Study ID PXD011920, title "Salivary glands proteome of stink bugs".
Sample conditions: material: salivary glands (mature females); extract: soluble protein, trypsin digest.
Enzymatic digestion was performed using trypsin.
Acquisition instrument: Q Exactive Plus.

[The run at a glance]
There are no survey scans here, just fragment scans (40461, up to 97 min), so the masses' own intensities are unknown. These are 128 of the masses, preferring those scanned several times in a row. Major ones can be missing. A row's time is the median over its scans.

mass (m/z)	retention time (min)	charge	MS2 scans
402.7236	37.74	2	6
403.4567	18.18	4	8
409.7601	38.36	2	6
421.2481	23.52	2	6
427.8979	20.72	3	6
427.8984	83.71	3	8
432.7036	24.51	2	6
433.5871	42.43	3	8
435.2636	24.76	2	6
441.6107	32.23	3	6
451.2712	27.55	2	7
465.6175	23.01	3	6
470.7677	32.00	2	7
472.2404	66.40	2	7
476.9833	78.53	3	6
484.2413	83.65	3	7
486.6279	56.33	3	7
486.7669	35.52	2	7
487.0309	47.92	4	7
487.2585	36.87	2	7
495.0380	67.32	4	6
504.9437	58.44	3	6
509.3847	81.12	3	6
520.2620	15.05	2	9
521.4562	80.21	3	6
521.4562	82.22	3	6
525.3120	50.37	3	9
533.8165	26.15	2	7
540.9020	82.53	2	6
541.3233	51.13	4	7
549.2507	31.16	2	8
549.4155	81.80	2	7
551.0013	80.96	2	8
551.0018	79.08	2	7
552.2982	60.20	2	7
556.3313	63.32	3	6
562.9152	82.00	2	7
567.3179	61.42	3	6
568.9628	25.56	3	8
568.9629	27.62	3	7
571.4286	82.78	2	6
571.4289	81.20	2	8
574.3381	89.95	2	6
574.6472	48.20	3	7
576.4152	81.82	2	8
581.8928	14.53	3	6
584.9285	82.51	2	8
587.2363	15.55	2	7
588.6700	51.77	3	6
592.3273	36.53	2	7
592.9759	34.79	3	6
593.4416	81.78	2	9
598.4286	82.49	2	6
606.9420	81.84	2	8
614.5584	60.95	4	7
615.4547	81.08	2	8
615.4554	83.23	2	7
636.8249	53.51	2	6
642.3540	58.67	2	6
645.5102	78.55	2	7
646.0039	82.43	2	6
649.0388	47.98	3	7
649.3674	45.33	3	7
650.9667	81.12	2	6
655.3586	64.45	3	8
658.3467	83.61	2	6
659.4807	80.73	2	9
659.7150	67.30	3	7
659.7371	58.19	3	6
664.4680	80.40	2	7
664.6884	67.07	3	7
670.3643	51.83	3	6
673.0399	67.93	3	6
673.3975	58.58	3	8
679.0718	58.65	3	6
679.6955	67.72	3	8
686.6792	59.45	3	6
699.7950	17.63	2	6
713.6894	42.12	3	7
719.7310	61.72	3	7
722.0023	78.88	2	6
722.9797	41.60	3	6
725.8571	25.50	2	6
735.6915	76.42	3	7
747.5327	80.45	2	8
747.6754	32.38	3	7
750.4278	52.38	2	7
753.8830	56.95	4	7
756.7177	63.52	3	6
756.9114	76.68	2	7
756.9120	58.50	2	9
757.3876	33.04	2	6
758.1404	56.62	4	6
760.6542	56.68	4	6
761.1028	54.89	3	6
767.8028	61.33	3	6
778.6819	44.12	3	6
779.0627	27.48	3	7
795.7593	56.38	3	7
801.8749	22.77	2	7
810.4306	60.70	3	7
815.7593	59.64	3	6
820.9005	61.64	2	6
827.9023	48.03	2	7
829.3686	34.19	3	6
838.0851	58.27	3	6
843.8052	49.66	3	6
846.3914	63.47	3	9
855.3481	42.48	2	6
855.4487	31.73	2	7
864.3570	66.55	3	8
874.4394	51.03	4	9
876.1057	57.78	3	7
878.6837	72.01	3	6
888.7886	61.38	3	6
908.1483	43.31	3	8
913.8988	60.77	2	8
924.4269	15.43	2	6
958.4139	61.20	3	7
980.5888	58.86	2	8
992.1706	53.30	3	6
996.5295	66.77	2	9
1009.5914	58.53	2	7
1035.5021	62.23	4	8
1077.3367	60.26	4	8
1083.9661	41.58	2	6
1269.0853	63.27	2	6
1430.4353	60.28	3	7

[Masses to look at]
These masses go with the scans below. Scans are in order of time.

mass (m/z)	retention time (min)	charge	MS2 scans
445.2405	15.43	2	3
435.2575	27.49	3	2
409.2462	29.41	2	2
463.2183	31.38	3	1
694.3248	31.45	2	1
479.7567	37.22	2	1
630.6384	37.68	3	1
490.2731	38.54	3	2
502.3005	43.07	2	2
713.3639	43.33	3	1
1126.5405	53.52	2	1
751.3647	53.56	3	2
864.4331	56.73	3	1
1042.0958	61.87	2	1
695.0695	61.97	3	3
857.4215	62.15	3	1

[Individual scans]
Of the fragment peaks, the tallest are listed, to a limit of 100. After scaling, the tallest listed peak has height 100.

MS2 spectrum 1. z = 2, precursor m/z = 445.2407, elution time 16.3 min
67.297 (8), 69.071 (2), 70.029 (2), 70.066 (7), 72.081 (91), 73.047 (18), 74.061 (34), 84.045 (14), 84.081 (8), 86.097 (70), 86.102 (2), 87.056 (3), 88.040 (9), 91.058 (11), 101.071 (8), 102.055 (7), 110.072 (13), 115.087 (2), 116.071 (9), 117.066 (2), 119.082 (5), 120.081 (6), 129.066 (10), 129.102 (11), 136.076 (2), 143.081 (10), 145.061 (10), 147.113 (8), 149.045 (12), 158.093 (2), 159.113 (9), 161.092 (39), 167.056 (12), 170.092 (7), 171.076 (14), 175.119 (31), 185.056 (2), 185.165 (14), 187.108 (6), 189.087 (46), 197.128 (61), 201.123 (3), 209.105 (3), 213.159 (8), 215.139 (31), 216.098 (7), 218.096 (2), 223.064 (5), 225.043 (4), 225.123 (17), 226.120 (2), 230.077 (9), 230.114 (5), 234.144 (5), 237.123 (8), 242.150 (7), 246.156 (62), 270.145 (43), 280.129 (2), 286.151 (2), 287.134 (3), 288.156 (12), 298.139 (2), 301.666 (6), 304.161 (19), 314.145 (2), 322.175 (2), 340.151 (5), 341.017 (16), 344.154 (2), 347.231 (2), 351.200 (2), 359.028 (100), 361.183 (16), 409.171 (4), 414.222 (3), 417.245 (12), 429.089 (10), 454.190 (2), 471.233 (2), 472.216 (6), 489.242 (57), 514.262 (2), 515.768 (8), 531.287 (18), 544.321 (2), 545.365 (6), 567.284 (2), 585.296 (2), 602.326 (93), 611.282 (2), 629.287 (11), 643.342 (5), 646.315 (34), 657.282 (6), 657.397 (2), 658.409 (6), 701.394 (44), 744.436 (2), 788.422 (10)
Top hit: TSVLQDAR
Match probability: 0.99
Other possibilities: n/a
Interpreted peaks: y1 at 175.119, y2 at 246.156, y3 at 361.183, y4 at 489.242, y5 at 602.326, y5 2+ at 301.666, y6 at 701.394, y6 2+ at 351.200, y7 at 788.422, b2 at 189.087, b3 at 288.156, y1-NH3 at 158.093, y3-NH3 at 344.154, y4-H2O at 471.233, y4-NH3 at 472.216, y5-NH3 at 585.296, b2-H2O at 171.076, b3-H2O at 270.145, a1 at 74.061, a2 at 161.092, int. SV-CO at 159.113, int. VL-CO at 185.165, int. SV at 187.108, int. VL at 213.159, int. LQ at 242.150, imm V at 72.081, imm Q-NH3 at 84.045, imm L/I at 86.097, imm D at 88.040, imm Q at 101.071

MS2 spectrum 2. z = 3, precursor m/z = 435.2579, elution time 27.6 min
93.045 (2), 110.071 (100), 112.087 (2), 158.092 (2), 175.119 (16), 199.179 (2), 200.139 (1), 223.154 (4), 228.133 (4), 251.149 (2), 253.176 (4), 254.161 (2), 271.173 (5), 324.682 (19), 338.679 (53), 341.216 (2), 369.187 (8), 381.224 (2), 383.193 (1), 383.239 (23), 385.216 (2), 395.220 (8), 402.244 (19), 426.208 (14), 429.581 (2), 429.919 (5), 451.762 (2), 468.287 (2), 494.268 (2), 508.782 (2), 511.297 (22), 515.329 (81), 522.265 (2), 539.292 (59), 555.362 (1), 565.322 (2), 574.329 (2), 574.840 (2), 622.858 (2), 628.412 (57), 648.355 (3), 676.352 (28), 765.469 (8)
Top hit: RPDGIHIINLR
Match probability: 0.99
Other possibilities: n/a
Interpreted peaks: y1 at 175.119, y3 at 402.244, y4 at 515.329, y5 at 628.412, y6 at 765.469, y6 2+ at 383.239, y8 2+ at 468.287, y10 2+ at 574.329, b2 at 254.161, b3 at 369.187, b4 at 426.208, b5 at 539.292, b6 at 676.352, b6 2+ at 338.679, b7 2+ at 395.220, b8 2+ at 451.762, b9 2+ at 508.782, b10 2+ at 565.322, y1-NH3 at 158.092, y2-NH3 at 271.173, y3-NH3 at 385.216, b5-NH3 at 522.265, a5 at 511.297, a6 at 648.355, precursor-NH3 3+ at 429.581, int. IN-CO at 200.139, int. IH-CO at 223.154, int. IN at 228.133, int. IH at 251.149, int. IIN at 341.216, int. PDGI at 383.193, imm H at 110.071, imm R-NH3 at 112.087

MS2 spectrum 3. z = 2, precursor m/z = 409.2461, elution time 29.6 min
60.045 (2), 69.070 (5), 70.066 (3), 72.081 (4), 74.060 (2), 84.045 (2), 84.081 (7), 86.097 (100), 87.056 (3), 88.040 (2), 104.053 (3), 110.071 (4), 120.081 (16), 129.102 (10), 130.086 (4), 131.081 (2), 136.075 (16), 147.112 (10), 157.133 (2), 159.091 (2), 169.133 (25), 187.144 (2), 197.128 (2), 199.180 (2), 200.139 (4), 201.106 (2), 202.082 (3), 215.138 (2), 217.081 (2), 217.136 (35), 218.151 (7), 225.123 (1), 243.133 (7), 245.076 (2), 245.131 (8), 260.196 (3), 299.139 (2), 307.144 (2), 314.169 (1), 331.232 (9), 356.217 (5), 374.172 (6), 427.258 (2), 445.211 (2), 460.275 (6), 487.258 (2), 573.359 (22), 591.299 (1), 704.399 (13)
Top hit: IMIELAK
Match probability: 0.98
Other possibilities: n/a
Interpreted peaks: y1 at 147.112, y2 at 218.151, y3 at 331.232, y4 at 460.275, y5 at 573.359, y6 at 704.399, b2 at 245.131, b4 at 487.258, y1-H2O at 129.102, y1-NH3 at 130.086, y2-H2O at 200.139, a2 at 217.136, int. IE-CO at 215.138, int. IE-H2O at 225.123, int. IE at 243.133, int. ELA at 314.169, int. IEL at 356.217, int. MIE at 374.172, imm E-H2O at 84.045, imm K-NH3 at 84.081, imm L/I at 86.097, imm M at 104.053

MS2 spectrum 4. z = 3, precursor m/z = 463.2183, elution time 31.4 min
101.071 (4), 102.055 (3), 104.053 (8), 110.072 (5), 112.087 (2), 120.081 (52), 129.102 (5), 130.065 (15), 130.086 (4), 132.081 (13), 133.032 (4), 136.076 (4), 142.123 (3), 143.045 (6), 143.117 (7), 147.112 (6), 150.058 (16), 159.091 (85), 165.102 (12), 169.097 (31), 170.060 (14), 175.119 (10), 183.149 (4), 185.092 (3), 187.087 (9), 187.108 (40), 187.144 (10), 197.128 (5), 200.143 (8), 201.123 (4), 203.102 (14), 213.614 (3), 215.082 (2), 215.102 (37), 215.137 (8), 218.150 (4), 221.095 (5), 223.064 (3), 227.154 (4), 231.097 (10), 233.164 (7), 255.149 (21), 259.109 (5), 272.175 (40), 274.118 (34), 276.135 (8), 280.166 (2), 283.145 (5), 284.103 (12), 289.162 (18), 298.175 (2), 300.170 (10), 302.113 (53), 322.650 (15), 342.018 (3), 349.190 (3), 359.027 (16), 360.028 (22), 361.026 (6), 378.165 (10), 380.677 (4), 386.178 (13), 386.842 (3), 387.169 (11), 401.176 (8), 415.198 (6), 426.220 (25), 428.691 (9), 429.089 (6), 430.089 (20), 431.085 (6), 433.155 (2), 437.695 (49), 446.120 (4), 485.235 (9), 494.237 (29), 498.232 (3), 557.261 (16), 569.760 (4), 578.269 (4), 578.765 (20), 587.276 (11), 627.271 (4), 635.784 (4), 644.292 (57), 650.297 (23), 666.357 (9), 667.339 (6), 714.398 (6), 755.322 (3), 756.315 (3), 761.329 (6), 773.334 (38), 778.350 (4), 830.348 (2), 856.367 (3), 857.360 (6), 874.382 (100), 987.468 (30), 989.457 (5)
Top hit: VDWLTESMHNR
Match probability: 0.99
Other possibilities: n/a
Interpreted peaks: y1 at 175.119, y2 at 289.162, y3 at 426.220, y3 2+ at 213.614, y4 at 557.261, y5 at 644.292, y5 2+ at 322.650, y6 at 773.334, y6 2+ at 387.169, y7 at 874.382, y7 2+ at 437.695, y8 at 987.468, y8 2+ at 494.237, y9 2+ at 587.276, b2 at 215.102, y5-NH3 at 627.271, y6-H2O at 755.322, y6-NH3 at 756.315, y6-H2O 2+ at 378.165, y7-H2O at 856.367, y7-NH3 at 857.360, y7-H2O 2+ at 428.691, y8-H2O 2+ at 485.235, y9-H2O 2+ at 578.269, y9-NH3 2+ at 578.765, y10-H2O 2+ at 635.784, a2 at 187.108, int. LT-CO at 187.144, int. LT-H2O at 197.128, int. TE-CO at 203.102, int. LT at 215.137, int. TE at 231.097, int. WL-CO at 272.175, int. DW-CO at 274.118, int. WL at 300.170, int. DW at 302.113, int. DWL at 415.198, imm E at 102.055, imm M at 104.053, imm H at 110.072, imm R-NH3 at 112.087, imm W at 159.091

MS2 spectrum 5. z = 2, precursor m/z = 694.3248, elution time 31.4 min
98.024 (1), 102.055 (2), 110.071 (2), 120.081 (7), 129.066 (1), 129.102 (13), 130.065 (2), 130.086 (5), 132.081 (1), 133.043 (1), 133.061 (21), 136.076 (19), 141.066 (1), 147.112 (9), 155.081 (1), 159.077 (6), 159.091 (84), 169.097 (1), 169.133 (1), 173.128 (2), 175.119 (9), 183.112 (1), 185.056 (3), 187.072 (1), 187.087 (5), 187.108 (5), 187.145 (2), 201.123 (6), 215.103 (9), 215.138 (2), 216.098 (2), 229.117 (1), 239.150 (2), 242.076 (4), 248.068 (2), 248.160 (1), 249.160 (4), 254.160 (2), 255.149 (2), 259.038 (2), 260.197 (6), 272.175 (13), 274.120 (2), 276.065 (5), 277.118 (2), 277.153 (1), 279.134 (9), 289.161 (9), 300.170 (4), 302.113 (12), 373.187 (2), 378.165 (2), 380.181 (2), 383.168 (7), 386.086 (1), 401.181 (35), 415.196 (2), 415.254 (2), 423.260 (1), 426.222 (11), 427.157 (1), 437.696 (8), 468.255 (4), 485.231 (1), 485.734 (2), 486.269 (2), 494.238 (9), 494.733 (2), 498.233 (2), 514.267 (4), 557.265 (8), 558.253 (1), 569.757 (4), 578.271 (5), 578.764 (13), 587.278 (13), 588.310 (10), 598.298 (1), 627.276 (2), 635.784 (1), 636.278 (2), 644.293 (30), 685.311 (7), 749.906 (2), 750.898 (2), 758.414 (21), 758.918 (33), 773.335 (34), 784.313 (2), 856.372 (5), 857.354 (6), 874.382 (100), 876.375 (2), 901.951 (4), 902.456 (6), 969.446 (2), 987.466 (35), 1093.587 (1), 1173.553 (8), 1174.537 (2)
The same neutral mass as scan 4, in a different charge state and at about the same time. Shared peaks include that scan's y4, y5, y6, y7, y7 2+, y8, y8 2+ and y9 2+.
Top hit: VDWLTESMHNR
Match probability: 0.99
Other possibilities: n/a
Interpreted peaks: y1 at 175.119, y2 at 289.161, y3 at 426.222, y4 at 557.265, y5 at 644.293, y6 at 773.335, y7 at 874.382, y7 2+ at 437.696, y8 at 987.466, y8 2+ at 494.238, y9 at 1173.553, y9 2+ at 587.278, b2 at 215.103, b3 at 401.181, b4 at 514.267, y6-H2O 2+ at 378.165, y7-H2O at 856.372, y7-NH3 at 857.354, y8-H2O at 969.446, y8-H2O 2+ at 485.231, y9-H2O 2+ at 578.271, y9-NH3 2+ at 578.764, y10-H2O 2+ at 635.784, y10-NH3 2+ at 636.278, b3-H2O at 383.168, a2 at 187.108, a3 at 373.187, a4 at 486.269, precursor-H2O 2+ at 685.311, int. LT-CO at 187.145, int. LT at 215.138, int. WL-CO at 272.175, int. DW-CO at 274.120, int. WL at 300.170, int. DW at 302.113, int. DWL at 415.196, imm E at 102.055, imm H at 110.071, imm W at 159.091

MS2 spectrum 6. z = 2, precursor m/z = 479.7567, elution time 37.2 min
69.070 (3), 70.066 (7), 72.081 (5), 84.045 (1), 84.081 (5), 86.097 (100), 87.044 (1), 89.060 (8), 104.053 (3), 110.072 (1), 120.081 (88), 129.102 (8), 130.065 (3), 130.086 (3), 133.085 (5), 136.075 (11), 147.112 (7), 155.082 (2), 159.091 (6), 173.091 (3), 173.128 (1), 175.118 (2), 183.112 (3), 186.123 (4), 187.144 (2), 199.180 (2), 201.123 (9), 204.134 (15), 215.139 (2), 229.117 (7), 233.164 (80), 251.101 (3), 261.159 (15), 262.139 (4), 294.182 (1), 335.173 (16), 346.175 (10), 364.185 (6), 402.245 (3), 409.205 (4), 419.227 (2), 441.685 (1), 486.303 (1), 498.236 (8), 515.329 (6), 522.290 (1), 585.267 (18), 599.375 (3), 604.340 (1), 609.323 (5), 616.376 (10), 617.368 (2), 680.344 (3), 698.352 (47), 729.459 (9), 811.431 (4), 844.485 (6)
Top hit: FILSYMGK
Match probability: 0.99
Other possibilities: n/a
Interpreted peaks: y1 at 147.112, y2 at 204.134, y3 at 335.173, y4 at 498.236, y5 at 585.267, y6 at 698.352, y7 at 811.431, b2 at 261.159, y1-H2O at 129.102, y1-NH3 at 130.086, y2-H2O at 186.123, y6-H2O at 680.344, a2 at 233.164, int. LS-CO at 173.128, int. LS-H2O at 183.112, int. LS at 201.123, int. SY at 251.101, int. LSY-H2O at 346.175, int. LSY at 364.185, imm K-NH3 at 84.081, imm L/I at 86.097, imm M at 104.053, imm F at 120.081, imm Y at 136.075

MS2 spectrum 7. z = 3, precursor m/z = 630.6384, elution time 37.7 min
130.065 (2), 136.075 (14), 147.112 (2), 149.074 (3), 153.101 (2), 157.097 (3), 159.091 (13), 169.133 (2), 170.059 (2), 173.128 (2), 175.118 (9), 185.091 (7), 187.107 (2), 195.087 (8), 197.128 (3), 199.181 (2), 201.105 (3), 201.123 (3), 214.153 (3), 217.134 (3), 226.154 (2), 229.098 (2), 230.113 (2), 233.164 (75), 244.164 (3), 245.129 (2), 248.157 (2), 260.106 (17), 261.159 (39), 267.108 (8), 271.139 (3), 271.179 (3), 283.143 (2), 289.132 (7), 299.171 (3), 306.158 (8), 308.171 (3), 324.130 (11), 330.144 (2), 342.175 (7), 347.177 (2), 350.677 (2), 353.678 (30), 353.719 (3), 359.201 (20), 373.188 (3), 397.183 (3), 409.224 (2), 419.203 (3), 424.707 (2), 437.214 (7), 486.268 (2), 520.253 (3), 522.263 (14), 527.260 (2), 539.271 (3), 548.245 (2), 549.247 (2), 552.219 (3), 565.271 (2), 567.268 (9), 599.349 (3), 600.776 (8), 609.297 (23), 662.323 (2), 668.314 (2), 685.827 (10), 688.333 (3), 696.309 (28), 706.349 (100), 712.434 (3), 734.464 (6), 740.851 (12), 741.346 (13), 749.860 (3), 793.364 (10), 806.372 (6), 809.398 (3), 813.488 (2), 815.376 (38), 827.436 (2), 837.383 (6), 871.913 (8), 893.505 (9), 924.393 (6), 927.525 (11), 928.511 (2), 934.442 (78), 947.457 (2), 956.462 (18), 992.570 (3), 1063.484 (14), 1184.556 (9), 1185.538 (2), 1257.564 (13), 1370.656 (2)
Top hit: FLMQIGHEPMPSYPSR
Match probability: 0.99
Other possibilities: n/a
Interpreted peaks: y1 at 175.118, y3 at 359.201, y4 at 522.263, y5 at 609.297, y6 at 706.349, y6 2+ at 353.678, y7 at 837.383, y7 2+ at 419.203, y8 at 934.442, y9 at 1063.484, y10 2+ at 600.776, y11 at 1257.564, y12 at 1370.656, y12 2+ at 685.827, y13 2+ at 749.860, y14 2+ at 815.376, y15 2+ at 871.913, b2 at 261.159, b4 at 520.253, b8 at 956.462, b9 2+ at 527.260, b10 at 1184.556, y3-NH3 at 342.175, y6-H2O at 688.333, y13-H2O 2+ at 740.851, y13-NH3 2+ at 741.346, b14-NH3 2+ at 806.372, a2 at 233.164, int. PS-CO at 157.097, int. PS at 185.091, int. GH at 195.087, int. PM-CO at 201.105, int. LM-CO at 217.134, int. PM at 229.098, int. LM at 245.129, int. MQ at 260.106, int. HE at 267.108, int. QIG at 299.171, int. IGH at 308.171, int. GHE at 324.130, int. LMQ at 373.188, int. IGHE at 437.214, imm Y at 136.075

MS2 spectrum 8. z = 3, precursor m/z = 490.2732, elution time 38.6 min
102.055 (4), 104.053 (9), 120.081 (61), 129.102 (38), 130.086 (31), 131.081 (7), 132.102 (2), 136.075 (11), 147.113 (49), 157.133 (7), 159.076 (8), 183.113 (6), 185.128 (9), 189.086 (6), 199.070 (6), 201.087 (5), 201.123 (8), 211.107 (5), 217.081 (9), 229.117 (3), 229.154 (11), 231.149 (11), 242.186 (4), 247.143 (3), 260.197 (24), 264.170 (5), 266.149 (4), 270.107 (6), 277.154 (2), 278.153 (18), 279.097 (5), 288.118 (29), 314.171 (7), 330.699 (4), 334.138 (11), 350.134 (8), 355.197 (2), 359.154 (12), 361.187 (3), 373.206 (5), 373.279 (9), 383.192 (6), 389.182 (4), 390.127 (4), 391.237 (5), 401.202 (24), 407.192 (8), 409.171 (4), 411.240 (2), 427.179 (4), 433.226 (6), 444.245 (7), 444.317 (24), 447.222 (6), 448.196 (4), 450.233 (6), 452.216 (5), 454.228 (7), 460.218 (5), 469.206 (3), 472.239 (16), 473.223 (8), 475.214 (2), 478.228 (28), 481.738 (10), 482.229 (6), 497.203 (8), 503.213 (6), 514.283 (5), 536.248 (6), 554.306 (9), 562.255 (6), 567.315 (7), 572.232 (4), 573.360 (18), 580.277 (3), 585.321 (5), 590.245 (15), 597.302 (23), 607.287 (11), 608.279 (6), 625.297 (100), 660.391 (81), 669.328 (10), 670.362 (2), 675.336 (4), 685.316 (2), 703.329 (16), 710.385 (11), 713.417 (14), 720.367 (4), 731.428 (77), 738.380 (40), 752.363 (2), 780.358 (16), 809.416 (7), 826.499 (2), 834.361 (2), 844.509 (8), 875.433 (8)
Top hit: KYDAFLASEALIK
Match probability: 0.99
Other possibilities: n/a
Interpreted peaks: y1 at 147.113, y2 at 260.197, y3 at 373.279, y4 at 444.317, y5 at 573.360, y6 at 660.391, y6 2+ at 330.699, y7 at 731.428, y8 at 844.509, b3 at 407.192, b4 at 478.228, b5 at 625.297, b6 at 738.380, b7 at 809.416, y1-H2O at 129.102, y1-NH3 at 130.086, y2-H2O at 242.186, y7-H2O at 713.417, y8-H2O at 826.499, b3-H2O at 389.182, b4-H2O at 460.218, b5-H2O at 607.287, b6-H2O at 720.367, a2 at 264.170, a4 at 450.233, a5 at 597.302, a6 at 710.385, int. AS-CO at 131.081, int. LA-CO at 157.133, int. AS at 159.076, int. LA at 185.128, int. SE-CO at 189.086, int. SE-H2O at 199.070, int. EA at 201.087, int. SE at 217.081, int. ASE-H2O at 270.107, int. YD at 279.097, int. ASE at 288.118, int. EAL at 314.171, int. DAF at 334.138, int. YDA at 350.134, int. ASEA at 359.154, int. LASE at 401.202, int. DAFL at 447.222, int. YDAF at 497.203, imm E at 102.055, imm F at 120.081, imm Y at 136.075

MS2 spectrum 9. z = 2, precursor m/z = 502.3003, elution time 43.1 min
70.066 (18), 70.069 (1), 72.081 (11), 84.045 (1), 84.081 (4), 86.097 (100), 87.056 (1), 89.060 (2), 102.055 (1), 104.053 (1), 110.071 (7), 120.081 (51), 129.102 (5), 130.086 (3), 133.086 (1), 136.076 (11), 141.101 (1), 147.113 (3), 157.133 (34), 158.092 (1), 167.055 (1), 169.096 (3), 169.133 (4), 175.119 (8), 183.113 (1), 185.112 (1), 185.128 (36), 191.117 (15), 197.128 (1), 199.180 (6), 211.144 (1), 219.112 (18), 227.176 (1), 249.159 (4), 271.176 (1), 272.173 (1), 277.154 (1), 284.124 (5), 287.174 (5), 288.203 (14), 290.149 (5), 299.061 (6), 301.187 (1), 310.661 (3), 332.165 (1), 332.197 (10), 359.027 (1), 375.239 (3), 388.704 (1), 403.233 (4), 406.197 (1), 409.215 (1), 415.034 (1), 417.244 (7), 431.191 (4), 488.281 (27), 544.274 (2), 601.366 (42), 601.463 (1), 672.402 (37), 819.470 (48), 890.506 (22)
Top hit: IAFALAELR
Match probability: 0.99
Other possibilities: n/a
Interpreted peaks: y1 at 175.119, y2 at 288.203, y3 at 417.244, y4 at 488.281, y5 at 601.366, y5 2+ at 301.187, y6 at 672.402, y7 at 819.470, y8 at 890.506, b2 at 185.128, b3 at 332.197, b4 at 403.233, y1-NH3 at 158.092, y2-NH3 at 271.176, a2 at 157.133, a4 at 375.239, int. AF-CO at 191.117, int. AF at 219.112, int. AFA at 290.149, imm E-H2O at 84.045, imm L/I at 86.097, imm E at 102.055, imm F at 120.081

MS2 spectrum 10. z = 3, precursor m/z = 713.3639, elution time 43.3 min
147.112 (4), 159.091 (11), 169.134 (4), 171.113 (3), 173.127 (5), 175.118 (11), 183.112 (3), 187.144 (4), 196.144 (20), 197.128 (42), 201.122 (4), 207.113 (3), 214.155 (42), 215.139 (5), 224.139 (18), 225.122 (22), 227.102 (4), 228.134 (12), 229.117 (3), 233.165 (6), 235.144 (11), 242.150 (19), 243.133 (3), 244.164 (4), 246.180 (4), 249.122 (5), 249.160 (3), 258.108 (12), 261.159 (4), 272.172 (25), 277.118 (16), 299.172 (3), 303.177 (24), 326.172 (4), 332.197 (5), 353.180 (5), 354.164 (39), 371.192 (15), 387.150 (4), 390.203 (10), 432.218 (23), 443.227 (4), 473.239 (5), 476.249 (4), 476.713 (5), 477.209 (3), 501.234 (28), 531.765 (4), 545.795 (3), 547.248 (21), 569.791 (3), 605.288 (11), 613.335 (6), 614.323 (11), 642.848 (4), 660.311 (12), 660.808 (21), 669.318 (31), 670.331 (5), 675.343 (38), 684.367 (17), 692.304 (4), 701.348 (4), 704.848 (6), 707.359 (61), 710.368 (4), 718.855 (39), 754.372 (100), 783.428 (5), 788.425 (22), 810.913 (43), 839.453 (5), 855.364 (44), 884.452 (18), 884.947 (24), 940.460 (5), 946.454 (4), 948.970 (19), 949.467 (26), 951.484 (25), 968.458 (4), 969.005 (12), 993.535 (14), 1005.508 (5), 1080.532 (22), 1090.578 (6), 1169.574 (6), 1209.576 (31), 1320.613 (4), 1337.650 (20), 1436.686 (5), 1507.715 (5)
Top hit: QLEFLAVQEEYIKDEQR
Match probability: 0.99
Other possibilities: n/a
Interpreted peaks: y1 at 175.118, y2 at 303.177, y3 at 432.218, y4 at 547.248, y5 at 675.343, y6 at 788.425, y7 at 951.484, y7 2+ at 476.249, y8 at 1080.532, y9 at 1209.576, y9 2+ at 605.288, y10 at 1337.650, y10 2+ at 669.318, y11 at 1436.686, y11 2+ at 718.855, y12 at 1507.715, y12 2+ at 754.372, y13 2+ at 810.913, y14 2+ at 884.452, y15 2+ at 948.970, y16 2+ at 1005.508, b2 at 242.150, b3 at 371.192, y8-H2O 2+ at 531.765, y10-NH3 at 1320.613, y10-H2O 2+ at 660.311, y10-NH3 2+ at 660.808, y15-NH3 2+ at 940.460, b2-H2O at 224.139, b2-NH3 at 225.122, b3-H2O at 353.180, b3-NH3 at 354.164, b4-NH3 at 501.234, b5-H2O at 613.335, b5-NH3 at 614.323, b6-H2O at 684.367, b7-H2O at 783.428, b10-H2O at 1169.574, a2 at 214.155, precursor-H2O 3+ at 707.359, int. AV at 171.113, int. LE-CO at 215.139, int. VQ at 228.134, int. FL-CO at 233.165, int. LE at 243.133, int. EF-CO at 249.122, int. QE at 258.108, int. FL at 261.159, int. EF at 277.118, int. AVQ at 299.172, int. FLA at 332.197, int. QEE at 387.150, int. LEF at 390.203, y14 2+ isotope at 884.947, y15 2+ isotope at 949.467

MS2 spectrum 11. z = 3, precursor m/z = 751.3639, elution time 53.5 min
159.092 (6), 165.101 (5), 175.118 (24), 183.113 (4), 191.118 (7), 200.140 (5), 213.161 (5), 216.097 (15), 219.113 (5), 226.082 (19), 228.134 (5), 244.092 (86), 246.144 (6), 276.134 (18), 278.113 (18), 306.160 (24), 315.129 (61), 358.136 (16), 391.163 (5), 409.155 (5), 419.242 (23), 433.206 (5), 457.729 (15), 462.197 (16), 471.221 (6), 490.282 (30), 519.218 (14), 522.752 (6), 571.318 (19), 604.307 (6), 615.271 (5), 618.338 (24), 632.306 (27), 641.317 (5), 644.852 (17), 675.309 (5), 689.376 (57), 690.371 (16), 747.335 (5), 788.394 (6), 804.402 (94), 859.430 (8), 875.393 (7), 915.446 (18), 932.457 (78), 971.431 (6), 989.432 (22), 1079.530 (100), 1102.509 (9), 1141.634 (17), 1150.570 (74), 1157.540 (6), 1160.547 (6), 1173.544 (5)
Top hit: unassigned

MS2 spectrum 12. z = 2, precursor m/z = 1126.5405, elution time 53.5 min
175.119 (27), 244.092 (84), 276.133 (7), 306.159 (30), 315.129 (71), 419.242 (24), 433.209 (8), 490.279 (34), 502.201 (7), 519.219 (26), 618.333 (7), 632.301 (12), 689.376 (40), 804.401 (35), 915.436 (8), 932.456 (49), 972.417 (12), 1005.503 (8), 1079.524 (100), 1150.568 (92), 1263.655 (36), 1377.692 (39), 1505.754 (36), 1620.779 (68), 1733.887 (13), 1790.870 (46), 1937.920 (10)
Top hit: no peptide assigned

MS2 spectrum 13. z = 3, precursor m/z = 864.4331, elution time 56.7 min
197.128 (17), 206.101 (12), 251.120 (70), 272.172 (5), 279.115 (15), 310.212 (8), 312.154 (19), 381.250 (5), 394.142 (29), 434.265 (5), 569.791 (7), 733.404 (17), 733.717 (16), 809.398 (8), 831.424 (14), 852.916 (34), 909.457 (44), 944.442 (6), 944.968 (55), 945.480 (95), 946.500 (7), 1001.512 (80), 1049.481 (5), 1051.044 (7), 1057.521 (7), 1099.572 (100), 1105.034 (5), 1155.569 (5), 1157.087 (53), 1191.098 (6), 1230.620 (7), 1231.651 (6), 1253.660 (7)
Top hit: unknown

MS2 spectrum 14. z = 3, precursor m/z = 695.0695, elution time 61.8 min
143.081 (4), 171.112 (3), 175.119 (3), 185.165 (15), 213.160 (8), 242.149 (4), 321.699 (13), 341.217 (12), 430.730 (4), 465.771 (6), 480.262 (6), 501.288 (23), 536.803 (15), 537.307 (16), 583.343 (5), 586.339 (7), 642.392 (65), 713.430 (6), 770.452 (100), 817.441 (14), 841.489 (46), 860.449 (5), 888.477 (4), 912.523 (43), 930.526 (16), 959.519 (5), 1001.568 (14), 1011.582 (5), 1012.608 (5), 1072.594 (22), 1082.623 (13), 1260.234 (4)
Top hit: LVQIEYALAAVAAGAPSIGIR
Match probability: 0.99
Other possibilities: n/a
Interpreted peaks: y1 at 175.119, y6 at 642.392, y6 2+ at 321.699, y7 at 713.430, y8 at 770.452, y9 at 841.489, y10 at 912.523, y11 at 1011.582, y12 at 1082.623, b2 at 213.160, b3 at 341.217, b5 at 583.343, b7 at 817.441, b8 at 930.526, b9 at 1001.568, b10 at 1072.594, a2 at 185.165, int. AA at 143.081, int. AV at 171.112, int. QI at 242.149

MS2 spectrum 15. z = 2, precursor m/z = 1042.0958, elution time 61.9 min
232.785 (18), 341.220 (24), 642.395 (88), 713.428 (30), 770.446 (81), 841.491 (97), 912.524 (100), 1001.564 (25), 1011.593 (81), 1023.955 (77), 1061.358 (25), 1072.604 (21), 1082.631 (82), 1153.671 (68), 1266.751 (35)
Same neutral mass as scan 14, at another charge and at about the same time. The peaks in common include scan 14's b10, y6, y7, y8, y9, y10, y11 and y12.
Top hit: LVQIEYALAAVAAGAPSIGIR
Match probability: 0.99
Other possibilities: n/a
Interpreted peaks: y6 at 642.395, y7 at 713.428, y8 at 770.446, y9 at 841.491, y10 at 912.524, y11 at 1011.593, y12 at 1082.631, y13 at 1153.671, y14 at 1266.751, b3 at 341.220, b9 at 1001.564, b10 at 1072.604

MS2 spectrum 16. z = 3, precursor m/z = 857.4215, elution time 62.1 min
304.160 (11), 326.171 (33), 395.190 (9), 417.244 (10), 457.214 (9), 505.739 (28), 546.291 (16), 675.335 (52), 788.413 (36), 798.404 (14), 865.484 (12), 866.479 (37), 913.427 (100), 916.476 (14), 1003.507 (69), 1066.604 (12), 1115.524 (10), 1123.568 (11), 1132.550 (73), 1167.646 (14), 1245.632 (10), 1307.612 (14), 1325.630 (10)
Top hit: PGLTQDSVDPLDSLESQIEELER
Match probability: 0.99
Other possibilities: n/a
Interpreted peaks: y2 at 304.160, y3 at 417.244, y4 at 546.291, y5 at 675.335, y6 at 788.413, y7 at 916.476, y8 at 1003.507, y9 at 1132.550, y10 at 1245.632, b8 at 798.404, b9 at 913.427, b11 at 1123.568, b13 at 1325.630, y9-NH3 at 1115.524, b13-H2O at 1307.612, int. DPL at 326.171

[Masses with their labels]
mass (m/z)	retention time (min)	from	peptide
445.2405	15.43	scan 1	TSVLQDAR
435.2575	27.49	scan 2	RPDGIHIINLR
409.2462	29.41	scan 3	IMIELAK
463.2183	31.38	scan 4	VDWLTESMHNR
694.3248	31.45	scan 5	VDWLTESMHNR
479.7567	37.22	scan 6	FILSYMGK
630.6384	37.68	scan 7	FLMQIGHEPMPSYPSR
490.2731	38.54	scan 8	KYDAFLASEALIK
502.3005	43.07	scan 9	IAFALAELR
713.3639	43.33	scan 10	QLEFLAVQEEYIKDEQR
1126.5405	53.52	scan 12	unknown
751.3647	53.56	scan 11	unknown
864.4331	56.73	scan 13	unknown
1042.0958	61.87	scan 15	LVQIEYALAAVAAGAPSIGIR
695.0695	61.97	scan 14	LVQIEYALAAVAAGAPSIGIR
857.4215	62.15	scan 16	PGLTQDSVDPLDSLESQIEELER